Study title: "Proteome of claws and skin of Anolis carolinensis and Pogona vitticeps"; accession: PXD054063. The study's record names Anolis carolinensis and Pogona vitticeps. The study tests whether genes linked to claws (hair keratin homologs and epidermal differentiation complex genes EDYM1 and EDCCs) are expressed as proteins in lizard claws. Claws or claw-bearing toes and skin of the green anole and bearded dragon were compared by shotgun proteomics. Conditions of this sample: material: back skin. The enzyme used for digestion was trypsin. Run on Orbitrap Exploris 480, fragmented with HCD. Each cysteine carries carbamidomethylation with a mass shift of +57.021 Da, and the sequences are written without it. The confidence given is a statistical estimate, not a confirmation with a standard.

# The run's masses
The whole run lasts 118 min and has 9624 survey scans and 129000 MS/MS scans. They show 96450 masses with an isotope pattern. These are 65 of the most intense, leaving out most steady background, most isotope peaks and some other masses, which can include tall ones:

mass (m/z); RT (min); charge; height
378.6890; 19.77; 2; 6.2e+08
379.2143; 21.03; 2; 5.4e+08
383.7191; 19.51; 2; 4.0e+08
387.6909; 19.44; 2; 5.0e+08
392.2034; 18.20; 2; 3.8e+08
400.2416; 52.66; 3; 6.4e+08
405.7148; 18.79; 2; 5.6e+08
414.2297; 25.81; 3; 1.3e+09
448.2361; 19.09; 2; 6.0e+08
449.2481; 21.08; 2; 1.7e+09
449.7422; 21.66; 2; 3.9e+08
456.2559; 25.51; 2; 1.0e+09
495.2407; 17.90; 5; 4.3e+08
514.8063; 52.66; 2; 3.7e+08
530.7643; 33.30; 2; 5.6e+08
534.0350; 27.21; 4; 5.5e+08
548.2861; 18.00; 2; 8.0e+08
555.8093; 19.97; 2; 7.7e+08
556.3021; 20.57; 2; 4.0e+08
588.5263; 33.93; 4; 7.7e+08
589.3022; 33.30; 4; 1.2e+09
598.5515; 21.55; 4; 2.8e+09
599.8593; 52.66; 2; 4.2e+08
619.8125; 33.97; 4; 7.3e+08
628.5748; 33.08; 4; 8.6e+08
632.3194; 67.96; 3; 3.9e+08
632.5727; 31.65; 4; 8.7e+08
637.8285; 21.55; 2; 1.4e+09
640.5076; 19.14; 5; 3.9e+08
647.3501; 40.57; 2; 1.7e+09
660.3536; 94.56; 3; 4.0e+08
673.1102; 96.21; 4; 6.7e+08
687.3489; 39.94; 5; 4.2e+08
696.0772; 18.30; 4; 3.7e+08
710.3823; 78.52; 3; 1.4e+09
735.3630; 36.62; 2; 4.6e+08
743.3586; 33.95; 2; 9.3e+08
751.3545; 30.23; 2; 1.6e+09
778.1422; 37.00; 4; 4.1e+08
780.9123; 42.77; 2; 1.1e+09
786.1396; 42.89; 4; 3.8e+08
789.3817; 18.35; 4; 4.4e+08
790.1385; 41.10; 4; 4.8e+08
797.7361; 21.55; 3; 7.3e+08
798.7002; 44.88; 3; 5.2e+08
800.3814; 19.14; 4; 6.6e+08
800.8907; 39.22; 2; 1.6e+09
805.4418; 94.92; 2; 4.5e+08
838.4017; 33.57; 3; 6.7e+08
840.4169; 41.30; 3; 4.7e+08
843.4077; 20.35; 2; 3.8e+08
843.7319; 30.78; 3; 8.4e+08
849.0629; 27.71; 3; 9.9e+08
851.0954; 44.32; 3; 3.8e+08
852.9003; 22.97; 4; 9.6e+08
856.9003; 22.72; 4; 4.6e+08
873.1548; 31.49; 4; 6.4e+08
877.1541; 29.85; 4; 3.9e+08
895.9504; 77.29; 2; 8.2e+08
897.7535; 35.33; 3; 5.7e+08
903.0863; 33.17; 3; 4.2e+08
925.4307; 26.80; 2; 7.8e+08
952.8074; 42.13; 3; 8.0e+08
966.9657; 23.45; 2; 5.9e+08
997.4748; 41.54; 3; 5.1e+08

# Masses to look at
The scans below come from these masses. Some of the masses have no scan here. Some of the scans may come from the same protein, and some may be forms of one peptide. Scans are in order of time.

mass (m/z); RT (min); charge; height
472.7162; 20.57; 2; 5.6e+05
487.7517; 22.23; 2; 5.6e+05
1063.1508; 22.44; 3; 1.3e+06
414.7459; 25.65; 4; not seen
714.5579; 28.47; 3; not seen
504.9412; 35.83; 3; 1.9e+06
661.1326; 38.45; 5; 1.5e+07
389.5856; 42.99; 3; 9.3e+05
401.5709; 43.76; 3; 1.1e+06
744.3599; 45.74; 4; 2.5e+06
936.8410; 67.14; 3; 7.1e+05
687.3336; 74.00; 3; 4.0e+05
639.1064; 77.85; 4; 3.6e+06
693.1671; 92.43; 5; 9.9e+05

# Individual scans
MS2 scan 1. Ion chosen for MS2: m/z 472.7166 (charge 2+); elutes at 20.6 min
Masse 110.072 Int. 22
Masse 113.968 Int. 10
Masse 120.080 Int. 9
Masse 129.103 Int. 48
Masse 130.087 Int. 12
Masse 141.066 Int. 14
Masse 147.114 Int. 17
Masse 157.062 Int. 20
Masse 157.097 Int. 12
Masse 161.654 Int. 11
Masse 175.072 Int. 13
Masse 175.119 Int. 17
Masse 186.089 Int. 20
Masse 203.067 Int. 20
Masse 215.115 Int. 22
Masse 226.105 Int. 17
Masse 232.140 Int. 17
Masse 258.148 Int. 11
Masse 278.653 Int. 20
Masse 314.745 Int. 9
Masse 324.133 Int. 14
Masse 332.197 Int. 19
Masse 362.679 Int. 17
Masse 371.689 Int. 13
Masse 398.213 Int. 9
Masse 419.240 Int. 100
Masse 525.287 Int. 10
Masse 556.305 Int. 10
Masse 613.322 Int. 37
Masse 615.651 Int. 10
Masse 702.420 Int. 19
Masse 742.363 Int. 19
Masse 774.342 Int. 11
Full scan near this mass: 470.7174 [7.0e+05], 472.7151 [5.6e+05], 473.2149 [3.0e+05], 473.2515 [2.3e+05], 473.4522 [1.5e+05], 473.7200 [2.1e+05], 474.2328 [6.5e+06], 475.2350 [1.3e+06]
Matched peaks:
110.072 → immonium H
120.080 → immonium F
175.072 → a_2
175.119 → y_1
203.067 → b_2
278.653 → y_4^2
324.133 → EGH internal
362.679 → y_6-H2O^2
371.689 → y_6^2
419.240 → y_3
556.305 → y_4
613.322 → y_5
742.363 → y_6
Plausible peptides:
1. SDEGHPFR [98%]
Protein: Reticulon (RTN4, A0ABM5FDJ8)

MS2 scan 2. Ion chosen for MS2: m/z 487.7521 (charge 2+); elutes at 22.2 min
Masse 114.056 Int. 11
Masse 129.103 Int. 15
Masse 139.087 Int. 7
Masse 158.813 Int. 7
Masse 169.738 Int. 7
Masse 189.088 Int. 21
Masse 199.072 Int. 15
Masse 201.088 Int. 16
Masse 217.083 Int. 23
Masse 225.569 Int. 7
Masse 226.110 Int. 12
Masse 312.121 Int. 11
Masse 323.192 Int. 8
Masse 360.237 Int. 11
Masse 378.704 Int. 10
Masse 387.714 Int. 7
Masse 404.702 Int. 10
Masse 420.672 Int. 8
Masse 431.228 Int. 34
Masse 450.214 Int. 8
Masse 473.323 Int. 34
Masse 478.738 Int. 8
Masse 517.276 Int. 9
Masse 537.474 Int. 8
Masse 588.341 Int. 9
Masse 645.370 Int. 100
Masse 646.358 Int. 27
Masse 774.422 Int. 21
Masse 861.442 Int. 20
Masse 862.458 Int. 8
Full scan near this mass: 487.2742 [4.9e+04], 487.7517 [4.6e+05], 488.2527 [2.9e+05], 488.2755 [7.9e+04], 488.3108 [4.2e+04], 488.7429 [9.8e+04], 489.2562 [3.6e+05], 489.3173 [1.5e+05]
Matched peaks:
114.056 → b_1
129.103 → y_1-H2O
189.088 → SE-CO internal
199.072 → SE-H2O internal
201.088 → b_2
217.083 → SE internal
312.121 → b_3-H2O
323.192 → y_6^2
360.237 → y_3
378.704 → y_7-H2O^2
387.714 → y_7^2
431.228 → y_8^2
473.323 → y_4
478.738 → prec-H2O^2
588.341 → y_5
645.370 → y_6
774.422 → y_7
861.442 → y_8
Plausible peptides:
1. (+42.01)-ASEGDLGRK [99%]
Protein: MICOS complex subunit MIC10 (MICOS10, A0ABM5EKB8)

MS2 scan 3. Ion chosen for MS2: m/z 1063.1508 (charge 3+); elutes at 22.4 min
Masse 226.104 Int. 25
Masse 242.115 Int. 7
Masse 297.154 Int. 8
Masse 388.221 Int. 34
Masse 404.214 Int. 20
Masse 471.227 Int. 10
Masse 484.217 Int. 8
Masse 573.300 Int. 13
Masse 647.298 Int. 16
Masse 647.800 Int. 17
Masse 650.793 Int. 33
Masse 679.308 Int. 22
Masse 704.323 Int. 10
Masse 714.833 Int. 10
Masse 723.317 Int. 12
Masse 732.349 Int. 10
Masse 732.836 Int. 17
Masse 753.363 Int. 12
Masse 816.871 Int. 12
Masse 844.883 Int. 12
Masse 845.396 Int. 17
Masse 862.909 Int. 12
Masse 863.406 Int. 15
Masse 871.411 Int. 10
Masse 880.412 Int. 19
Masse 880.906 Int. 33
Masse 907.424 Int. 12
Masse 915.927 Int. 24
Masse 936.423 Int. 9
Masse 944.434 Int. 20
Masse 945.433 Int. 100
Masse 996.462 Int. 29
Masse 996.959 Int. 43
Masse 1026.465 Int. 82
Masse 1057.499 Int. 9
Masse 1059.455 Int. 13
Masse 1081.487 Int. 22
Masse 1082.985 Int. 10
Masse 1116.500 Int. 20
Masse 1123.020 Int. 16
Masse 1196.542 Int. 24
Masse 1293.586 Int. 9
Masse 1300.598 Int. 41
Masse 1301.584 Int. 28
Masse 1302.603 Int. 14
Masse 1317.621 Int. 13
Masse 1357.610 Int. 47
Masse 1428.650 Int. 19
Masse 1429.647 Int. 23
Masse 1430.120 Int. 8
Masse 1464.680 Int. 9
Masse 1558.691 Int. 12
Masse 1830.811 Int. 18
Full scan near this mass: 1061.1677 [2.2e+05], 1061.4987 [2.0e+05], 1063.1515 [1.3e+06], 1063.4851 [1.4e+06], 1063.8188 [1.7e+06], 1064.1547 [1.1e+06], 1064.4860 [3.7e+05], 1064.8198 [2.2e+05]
Matched peaks: no ion series assigned
Plausible peptides: unidentified

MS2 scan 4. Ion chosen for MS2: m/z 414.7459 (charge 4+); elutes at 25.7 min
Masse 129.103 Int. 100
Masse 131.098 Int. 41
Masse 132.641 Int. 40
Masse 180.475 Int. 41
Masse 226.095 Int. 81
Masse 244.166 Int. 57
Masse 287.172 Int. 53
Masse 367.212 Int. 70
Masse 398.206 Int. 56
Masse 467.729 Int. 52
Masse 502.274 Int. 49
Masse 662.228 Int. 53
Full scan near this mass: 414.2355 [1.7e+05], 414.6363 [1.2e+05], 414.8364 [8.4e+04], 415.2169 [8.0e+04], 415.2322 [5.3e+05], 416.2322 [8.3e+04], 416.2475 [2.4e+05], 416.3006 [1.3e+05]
Matched peaks: no ion series assigned
Plausible peptides: unknown

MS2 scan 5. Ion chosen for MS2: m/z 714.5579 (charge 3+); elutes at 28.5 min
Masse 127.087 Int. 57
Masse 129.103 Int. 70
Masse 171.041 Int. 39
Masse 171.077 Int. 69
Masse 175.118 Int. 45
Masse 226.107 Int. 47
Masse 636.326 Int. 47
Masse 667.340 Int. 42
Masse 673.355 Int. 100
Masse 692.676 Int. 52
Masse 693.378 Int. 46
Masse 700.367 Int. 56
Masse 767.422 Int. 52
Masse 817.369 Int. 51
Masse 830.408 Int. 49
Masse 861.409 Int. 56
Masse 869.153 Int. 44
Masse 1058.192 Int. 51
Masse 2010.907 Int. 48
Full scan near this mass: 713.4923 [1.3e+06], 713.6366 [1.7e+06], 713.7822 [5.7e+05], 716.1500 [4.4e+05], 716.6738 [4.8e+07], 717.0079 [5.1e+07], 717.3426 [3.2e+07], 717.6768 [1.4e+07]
Matched peaks: no ion series assigned
Plausible peptides: no reliable match

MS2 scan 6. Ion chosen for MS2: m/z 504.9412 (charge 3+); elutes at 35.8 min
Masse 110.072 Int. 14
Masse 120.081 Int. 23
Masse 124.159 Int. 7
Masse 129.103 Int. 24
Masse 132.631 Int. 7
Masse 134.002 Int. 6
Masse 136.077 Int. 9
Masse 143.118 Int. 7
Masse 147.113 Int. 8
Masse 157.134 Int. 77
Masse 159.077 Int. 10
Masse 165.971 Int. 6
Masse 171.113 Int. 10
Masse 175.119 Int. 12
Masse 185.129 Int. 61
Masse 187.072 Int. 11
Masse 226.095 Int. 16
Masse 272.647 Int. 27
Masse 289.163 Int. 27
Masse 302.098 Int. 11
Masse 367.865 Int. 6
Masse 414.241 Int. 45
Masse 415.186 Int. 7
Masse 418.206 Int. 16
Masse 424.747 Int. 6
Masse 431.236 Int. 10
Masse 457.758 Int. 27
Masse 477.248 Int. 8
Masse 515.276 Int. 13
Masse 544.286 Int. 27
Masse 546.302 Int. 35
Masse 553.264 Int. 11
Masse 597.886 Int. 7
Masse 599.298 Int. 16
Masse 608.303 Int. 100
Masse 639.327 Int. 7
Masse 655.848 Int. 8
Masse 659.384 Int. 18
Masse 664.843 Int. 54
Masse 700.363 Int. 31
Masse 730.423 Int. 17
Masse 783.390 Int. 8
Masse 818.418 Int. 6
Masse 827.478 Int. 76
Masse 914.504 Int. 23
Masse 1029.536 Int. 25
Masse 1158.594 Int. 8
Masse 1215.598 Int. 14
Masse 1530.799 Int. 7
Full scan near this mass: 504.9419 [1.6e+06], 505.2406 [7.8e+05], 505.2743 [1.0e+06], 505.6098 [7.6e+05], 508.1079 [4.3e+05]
Matched peaks:
143.118 → LG-CO internal
157.134 → a_2
159.077 → GE-CO internal
171.113 → LG internal
175.119 → y_1
185.129 → b_2
187.072 → GE internal
289.163 → y_2
302.098 → GED internal
414.241 → y_7^2
415.186 → LGED internal
418.206 → y_3
457.758 → y_8^2
515.276 → y_9^2
546.302 → y_4
599.298 → b_6
608.303 → y_11^2
655.848 → y_12-H2O^2
659.384 → y_5
664.843 → y_12^2
700.363 → y_13^2
730.423 → y_6
783.390 → b_8
827.478 → y_7
914.504 → y_8
1029.536 → y_9
1215.598 → y_11
Plausible peptides:
1. IALGEDSPAIKENR [99%]
Protein: Aspartate aminotransferase (GOT1, A0A6J0UKT5)

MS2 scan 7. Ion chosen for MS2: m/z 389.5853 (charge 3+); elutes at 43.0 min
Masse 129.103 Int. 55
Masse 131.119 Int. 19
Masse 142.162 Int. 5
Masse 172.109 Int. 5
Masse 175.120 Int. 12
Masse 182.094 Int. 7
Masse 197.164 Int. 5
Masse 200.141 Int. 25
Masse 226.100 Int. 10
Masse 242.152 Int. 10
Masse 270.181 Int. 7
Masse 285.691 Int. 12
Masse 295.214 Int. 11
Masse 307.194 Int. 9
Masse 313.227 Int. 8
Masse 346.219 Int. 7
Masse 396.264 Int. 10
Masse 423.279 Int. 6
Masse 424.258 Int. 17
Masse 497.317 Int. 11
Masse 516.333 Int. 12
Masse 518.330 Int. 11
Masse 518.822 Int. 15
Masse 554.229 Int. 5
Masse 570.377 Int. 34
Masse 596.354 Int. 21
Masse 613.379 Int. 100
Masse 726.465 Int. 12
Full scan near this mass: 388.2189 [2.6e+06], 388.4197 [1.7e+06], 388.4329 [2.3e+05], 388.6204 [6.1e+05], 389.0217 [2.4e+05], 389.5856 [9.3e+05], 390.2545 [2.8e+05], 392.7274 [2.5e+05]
Matched peaks:
175.120 → y_1
200.141 → AK internal
242.152 → b_2
307.194 → y_5^2
313.227 → AKI internal
346.219 → y_2
396.264 → KIPG internal
423.279 → b_4-H2O
424.258 → b_4-NH3
516.333 → y_4
518.822 → y_9-NH3^2
596.354 → y_5-NH3
613.379 → y_5
726.465 → y_6
Plausible peptides:
1. IQAKIPGIK(+43.01)R [45%]
2. IQAKIPGLK(+43.01)R [45%]
I/L variants: identical fragment masses.
Protein: Reticulon (RTN4, A0ABM5FDJ8)

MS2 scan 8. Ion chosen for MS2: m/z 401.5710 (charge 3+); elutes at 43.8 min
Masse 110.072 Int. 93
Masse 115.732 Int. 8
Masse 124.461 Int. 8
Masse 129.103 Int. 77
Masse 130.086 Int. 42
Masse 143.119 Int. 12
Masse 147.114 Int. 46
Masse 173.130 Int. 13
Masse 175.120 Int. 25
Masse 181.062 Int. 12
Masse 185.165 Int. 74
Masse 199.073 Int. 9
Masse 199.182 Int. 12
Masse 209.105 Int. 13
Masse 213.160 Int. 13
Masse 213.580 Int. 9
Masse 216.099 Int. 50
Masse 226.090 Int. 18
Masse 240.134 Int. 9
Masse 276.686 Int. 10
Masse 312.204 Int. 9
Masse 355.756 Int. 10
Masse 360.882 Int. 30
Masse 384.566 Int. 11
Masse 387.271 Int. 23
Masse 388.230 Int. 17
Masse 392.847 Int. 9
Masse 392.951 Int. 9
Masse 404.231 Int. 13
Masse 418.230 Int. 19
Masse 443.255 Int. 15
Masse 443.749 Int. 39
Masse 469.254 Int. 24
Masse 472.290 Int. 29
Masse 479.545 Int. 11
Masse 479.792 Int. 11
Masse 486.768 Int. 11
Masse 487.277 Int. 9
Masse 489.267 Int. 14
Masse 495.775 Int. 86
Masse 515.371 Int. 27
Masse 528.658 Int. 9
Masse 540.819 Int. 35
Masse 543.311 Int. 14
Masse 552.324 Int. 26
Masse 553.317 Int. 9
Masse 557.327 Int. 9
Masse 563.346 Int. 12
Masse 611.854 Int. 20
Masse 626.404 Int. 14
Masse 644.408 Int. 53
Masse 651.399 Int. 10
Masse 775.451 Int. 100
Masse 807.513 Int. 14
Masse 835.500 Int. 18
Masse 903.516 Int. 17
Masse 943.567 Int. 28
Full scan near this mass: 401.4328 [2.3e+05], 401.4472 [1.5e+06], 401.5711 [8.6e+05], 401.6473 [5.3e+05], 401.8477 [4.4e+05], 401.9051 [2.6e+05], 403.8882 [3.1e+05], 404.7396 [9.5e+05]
Matched peaks:
175.120 → y_1
185.165 → a_2
213.160 → b_2
216.099 → SQ internal
387.271 → y_3
388.230 → y_6^2
443.255 → y_7-H2O^2
443.749 → y_7-NH3^2
486.768 → y_8-H2O^2
495.775 → y_8^2
515.371 → y_4
543.311 → y_9-H2O^2
552.324 → y_9^2
626.404 → y_5-H2O
644.408 → y_5
775.451 → y_6
903.516 → y_7
Plausible peptides:
1. VLSQMEKIVR [99%]
Protein: Aspartate aminotransferase (GOT1, A0A6J0UKT5)

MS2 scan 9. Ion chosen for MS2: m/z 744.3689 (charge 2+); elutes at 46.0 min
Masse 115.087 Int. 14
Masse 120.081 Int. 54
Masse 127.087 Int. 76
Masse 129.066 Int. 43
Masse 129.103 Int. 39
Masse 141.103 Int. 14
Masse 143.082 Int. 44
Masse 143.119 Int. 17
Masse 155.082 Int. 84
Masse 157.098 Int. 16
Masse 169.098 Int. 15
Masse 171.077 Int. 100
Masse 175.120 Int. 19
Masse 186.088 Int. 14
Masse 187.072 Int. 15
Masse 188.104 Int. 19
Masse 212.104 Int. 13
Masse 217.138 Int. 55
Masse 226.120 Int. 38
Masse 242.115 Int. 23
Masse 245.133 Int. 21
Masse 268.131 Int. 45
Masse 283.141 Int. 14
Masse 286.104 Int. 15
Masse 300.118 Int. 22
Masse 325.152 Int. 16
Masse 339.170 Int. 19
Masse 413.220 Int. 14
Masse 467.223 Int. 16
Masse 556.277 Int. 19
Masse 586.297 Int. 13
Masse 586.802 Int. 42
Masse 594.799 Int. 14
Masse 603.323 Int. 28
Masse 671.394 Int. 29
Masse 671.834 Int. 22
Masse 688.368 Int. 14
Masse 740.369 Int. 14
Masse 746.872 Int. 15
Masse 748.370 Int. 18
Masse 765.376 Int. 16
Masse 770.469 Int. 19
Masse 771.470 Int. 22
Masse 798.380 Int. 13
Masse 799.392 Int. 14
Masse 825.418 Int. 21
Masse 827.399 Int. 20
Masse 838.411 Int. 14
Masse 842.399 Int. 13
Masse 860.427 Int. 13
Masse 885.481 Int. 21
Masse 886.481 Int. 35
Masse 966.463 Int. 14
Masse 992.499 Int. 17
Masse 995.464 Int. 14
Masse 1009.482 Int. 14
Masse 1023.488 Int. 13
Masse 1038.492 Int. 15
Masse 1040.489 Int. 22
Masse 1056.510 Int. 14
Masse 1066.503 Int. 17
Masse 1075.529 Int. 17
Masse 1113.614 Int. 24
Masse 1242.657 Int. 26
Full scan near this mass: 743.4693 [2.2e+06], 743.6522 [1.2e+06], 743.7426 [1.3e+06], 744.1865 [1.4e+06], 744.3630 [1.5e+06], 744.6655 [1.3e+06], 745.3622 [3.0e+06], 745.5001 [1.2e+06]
Matched peaks: no ion series assigned
Plausible peptides: none found

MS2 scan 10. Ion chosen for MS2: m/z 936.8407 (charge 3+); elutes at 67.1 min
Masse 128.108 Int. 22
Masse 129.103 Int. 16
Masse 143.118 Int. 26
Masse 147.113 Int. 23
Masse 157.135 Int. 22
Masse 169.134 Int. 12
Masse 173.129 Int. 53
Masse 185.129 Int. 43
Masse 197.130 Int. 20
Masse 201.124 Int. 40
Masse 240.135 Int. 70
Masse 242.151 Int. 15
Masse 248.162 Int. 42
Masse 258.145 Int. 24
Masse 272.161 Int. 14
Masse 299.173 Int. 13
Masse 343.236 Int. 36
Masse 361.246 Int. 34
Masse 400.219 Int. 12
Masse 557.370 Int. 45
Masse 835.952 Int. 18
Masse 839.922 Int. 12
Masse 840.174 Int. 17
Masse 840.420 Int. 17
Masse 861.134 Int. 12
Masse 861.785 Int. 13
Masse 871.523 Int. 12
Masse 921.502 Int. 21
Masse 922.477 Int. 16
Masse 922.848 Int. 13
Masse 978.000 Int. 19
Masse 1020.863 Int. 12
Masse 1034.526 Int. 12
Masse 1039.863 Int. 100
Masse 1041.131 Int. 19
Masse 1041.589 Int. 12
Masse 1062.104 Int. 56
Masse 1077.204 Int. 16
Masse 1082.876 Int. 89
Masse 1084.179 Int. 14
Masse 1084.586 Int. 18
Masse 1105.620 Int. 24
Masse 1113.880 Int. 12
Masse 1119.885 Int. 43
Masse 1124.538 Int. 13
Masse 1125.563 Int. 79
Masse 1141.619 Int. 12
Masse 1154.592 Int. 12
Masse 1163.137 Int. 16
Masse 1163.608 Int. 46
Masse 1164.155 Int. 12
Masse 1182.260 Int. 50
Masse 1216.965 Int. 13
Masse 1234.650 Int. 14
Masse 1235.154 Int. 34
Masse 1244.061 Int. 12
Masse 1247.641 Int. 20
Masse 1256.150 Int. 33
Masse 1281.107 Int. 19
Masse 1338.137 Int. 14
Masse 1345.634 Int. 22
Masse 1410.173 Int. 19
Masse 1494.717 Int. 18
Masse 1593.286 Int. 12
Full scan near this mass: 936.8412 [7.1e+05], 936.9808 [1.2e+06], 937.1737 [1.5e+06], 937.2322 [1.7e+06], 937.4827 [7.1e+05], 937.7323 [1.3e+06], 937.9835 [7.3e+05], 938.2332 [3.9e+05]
Matched peaks:
157.135 → a_2
185.129 → b_2
835.952 → y_17^2
921.502 → y_18^2
1041.589 → y_11-NH3
1062.104 → y_21^2
1105.620 → y_22^2
1154.592 → y_23-NH3^2
1163.137 → y_23^2
1247.641 → y_25-NH3^2
1256.150 → y_25^2
Plausible peptides:
1. IALGEDSPAIK(+43.01)ENRVGGVQSLGGTGALR [35%]
2. another sequence or form [65%]
Protein: Aspartate aminotransferase (GOT1, A0A6J0UKT5), if the peptide is right

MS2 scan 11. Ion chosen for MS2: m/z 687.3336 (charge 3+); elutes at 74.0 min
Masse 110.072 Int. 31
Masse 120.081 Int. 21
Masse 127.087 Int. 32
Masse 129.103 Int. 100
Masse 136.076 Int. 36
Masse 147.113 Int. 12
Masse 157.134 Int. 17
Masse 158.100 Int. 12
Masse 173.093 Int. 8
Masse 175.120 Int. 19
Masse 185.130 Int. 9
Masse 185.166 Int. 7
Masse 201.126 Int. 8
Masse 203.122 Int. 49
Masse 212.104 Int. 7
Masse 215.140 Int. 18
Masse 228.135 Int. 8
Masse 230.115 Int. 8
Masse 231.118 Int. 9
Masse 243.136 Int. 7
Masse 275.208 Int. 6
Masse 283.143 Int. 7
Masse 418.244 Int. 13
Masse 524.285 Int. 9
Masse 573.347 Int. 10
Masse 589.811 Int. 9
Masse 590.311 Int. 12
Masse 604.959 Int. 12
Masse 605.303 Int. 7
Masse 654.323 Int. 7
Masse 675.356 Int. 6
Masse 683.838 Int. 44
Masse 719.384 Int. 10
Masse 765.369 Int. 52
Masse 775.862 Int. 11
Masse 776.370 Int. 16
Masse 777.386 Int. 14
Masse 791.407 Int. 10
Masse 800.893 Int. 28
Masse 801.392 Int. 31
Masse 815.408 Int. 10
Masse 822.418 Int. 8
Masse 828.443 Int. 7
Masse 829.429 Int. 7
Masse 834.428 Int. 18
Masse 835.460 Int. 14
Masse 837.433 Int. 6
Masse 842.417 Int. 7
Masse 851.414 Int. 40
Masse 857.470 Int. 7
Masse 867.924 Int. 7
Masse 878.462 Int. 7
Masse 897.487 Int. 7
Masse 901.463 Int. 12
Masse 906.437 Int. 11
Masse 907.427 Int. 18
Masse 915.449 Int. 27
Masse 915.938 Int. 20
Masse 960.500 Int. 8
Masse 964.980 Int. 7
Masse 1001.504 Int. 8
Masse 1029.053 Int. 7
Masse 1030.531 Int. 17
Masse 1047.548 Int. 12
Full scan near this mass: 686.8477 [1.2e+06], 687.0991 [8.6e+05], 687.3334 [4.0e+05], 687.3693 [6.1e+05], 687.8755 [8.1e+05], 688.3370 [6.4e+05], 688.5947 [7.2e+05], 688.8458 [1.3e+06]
Matched peaks:
136.076 → immonium Y
175.120 → y_1
203.122 → a_2
231.118 → b_2
418.244 → y_6^2
524.285 → y_8^2
573.347 → y_4
589.811 → y_9^2
590.311 → y_9^2 M+1
683.838 → y_11^2
719.384 → y_5-NH3
765.369 → y_12^2
800.893 → y_13^2
801.392 → y_13^2 M+1
842.417 → y_14-H2O^2
851.414 → y_14^2
906.437 → y_15-H2O^2
915.449 → y_15^2
964.980 → y_16^2
1030.531 → y_8-NH3
1047.548 → y_8
Plausible peptides:
1. MVQTAYGMMPDVYLRER [99%]
Protein: Dual specificity protein phosphatase 14 (DUSP14, A0A6J0T1L3)

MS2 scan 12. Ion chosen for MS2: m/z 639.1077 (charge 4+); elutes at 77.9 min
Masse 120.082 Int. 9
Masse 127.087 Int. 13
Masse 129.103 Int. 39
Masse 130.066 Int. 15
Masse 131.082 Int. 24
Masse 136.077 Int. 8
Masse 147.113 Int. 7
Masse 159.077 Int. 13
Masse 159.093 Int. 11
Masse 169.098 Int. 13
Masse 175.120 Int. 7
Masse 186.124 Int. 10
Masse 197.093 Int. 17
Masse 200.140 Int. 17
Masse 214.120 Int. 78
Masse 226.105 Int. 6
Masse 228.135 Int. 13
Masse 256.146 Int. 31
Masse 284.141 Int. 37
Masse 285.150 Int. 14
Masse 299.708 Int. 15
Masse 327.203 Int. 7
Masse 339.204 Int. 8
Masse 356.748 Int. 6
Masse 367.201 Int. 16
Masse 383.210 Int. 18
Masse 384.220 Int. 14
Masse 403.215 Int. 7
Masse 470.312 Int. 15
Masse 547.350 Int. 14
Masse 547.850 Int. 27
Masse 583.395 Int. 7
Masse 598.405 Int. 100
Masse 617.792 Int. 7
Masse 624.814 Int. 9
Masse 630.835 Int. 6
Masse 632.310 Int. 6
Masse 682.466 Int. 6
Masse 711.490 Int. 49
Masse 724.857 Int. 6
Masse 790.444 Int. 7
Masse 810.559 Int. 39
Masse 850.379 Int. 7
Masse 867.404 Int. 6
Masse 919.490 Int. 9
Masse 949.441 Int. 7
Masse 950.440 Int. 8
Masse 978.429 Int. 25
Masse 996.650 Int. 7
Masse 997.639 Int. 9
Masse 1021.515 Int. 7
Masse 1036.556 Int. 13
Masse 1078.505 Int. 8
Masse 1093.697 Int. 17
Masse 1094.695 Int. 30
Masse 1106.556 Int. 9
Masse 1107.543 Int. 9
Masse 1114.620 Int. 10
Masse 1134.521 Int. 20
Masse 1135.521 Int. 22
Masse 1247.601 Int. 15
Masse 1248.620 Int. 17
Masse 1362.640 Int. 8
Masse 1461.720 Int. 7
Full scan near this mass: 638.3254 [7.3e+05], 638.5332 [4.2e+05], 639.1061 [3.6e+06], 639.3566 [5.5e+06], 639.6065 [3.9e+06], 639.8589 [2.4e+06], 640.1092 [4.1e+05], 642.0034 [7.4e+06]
Matched peaks:
129.103 → y_1-H2O
136.077 → immonium Y
147.113 → y_1
159.093 → immonium W
186.124 → a_2
197.093 → b_2-NH3
200.140 → y_5^3
214.120 → b_2
228.135 → NL internal
256.146 → PW-CO internal
284.141 → PW internal
299.708 → y_5^2
327.203 → b_3
367.201 → b_4-NH3
383.210 → PWV internal
547.350 → y_9^2
598.405 → y_5
711.490 → y_6
810.559 → y_7
1093.697 → y_9
Plausible peptides:
1. VNLGVGAYRTDEGQPWVLPVVRK [90%]
Protein: Aspartate aminotransferase (GOT1, A0A6J0UKT5)

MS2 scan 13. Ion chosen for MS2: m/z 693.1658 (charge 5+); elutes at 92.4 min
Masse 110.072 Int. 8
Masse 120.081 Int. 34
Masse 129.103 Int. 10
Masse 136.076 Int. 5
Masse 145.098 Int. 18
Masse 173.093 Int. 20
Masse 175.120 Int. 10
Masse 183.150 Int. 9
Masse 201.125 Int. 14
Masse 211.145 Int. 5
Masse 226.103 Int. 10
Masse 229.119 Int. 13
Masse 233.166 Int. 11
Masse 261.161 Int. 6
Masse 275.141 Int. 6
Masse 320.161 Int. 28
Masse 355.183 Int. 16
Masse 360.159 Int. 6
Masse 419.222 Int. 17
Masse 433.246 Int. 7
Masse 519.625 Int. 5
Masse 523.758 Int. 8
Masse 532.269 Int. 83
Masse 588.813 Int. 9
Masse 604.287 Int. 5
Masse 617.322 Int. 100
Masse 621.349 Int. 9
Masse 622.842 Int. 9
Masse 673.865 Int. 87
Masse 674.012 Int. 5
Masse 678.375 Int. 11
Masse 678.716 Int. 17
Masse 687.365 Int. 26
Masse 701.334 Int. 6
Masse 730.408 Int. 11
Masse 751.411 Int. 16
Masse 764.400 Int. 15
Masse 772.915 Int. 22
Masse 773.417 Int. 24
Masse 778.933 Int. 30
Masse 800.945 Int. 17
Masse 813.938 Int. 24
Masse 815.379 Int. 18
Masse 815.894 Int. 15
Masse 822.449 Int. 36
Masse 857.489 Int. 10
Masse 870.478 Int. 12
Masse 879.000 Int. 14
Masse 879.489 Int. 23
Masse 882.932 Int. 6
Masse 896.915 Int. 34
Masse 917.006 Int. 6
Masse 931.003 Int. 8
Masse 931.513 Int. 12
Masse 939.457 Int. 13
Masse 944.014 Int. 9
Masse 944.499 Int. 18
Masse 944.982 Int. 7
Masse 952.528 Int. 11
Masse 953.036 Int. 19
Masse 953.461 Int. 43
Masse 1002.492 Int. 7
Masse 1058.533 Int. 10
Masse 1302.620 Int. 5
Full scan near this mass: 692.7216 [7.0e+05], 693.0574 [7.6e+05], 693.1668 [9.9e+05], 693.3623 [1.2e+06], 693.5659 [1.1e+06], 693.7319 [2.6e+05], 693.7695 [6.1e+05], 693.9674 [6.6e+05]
Matched peaks:
110.072 → immonium H
120.081 → immonium F
136.076 → immonium Y
175.120 → y_1
183.150 → LP-CO internal
201.125 → a_2
211.145 → LP internal
229.119 → b_2
355.183 → y_9^3
360.159 → b_3
419.222 → y_7^2
519.625 → y_14^3
523.758 → y_9-NH3^2
532.269 → y_9^2
588.813 → y_10^2
604.287 → b_5
617.322 → y_11^2
673.865 → y_12^2
730.408 → y_13^2
778.933 → y_14^2
815.379 → b_14^2
896.915 → b_15^2
917.006 → y_16^2
953.461 → b_16^2
1058.533 → b_18^2
Plausible peptides:
1. VEMMITKDTSLNHEYLPILGLPEFRANSSR [90%]
Protein: Aspartate aminotransferase (GOT1, A0A6J0UKT5)

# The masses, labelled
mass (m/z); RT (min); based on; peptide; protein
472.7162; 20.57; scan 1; SDEGHPFR; RTN4
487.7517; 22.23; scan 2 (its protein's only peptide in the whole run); (+42.01)-ASEGDLGRK; MICOS10 (rests on one peptide)
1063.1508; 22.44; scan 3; unknown; -
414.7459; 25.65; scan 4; unknown; -
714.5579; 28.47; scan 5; unknown; -
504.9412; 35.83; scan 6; IALGEDSPAIKENR; GOT1
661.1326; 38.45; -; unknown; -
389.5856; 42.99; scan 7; IQAKIPGIK(+43.01)R (I or L uncertain); RTN4
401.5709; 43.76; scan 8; VLSQMEKIVR; GOT1
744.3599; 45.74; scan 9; unknown; -
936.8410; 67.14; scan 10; IALGEDSPAIK(+43.01)ENRVGGVQSLGGTGALR (only a guess); GOT1, if the peptide is right
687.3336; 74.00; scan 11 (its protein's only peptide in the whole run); MVQTAYGMMPDVYLRER; DUSP14 (rests on one peptide)
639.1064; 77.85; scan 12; VNLGVGAYRTDEGQPWVLPVVRK; GOT1
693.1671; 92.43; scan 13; VEMMITKDTSLNHEYLPILGLPEFRANSSR; GOT1

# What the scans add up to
- Scans 1 and 7: 2 peptides of Reticulon (RTN4, A0ABM5FDJ8). These scans cover residues 1230-1237 and 1343-1352 of its 1355 residues.
- Scans 6, 8, 12 and 13: 4 peptides of Aspartate aminotransferase (GOT1, A0A6J0UKT5). These scans cover residues 36-102 and 286-295 of its 415 residues. Scan 10 may belong here too.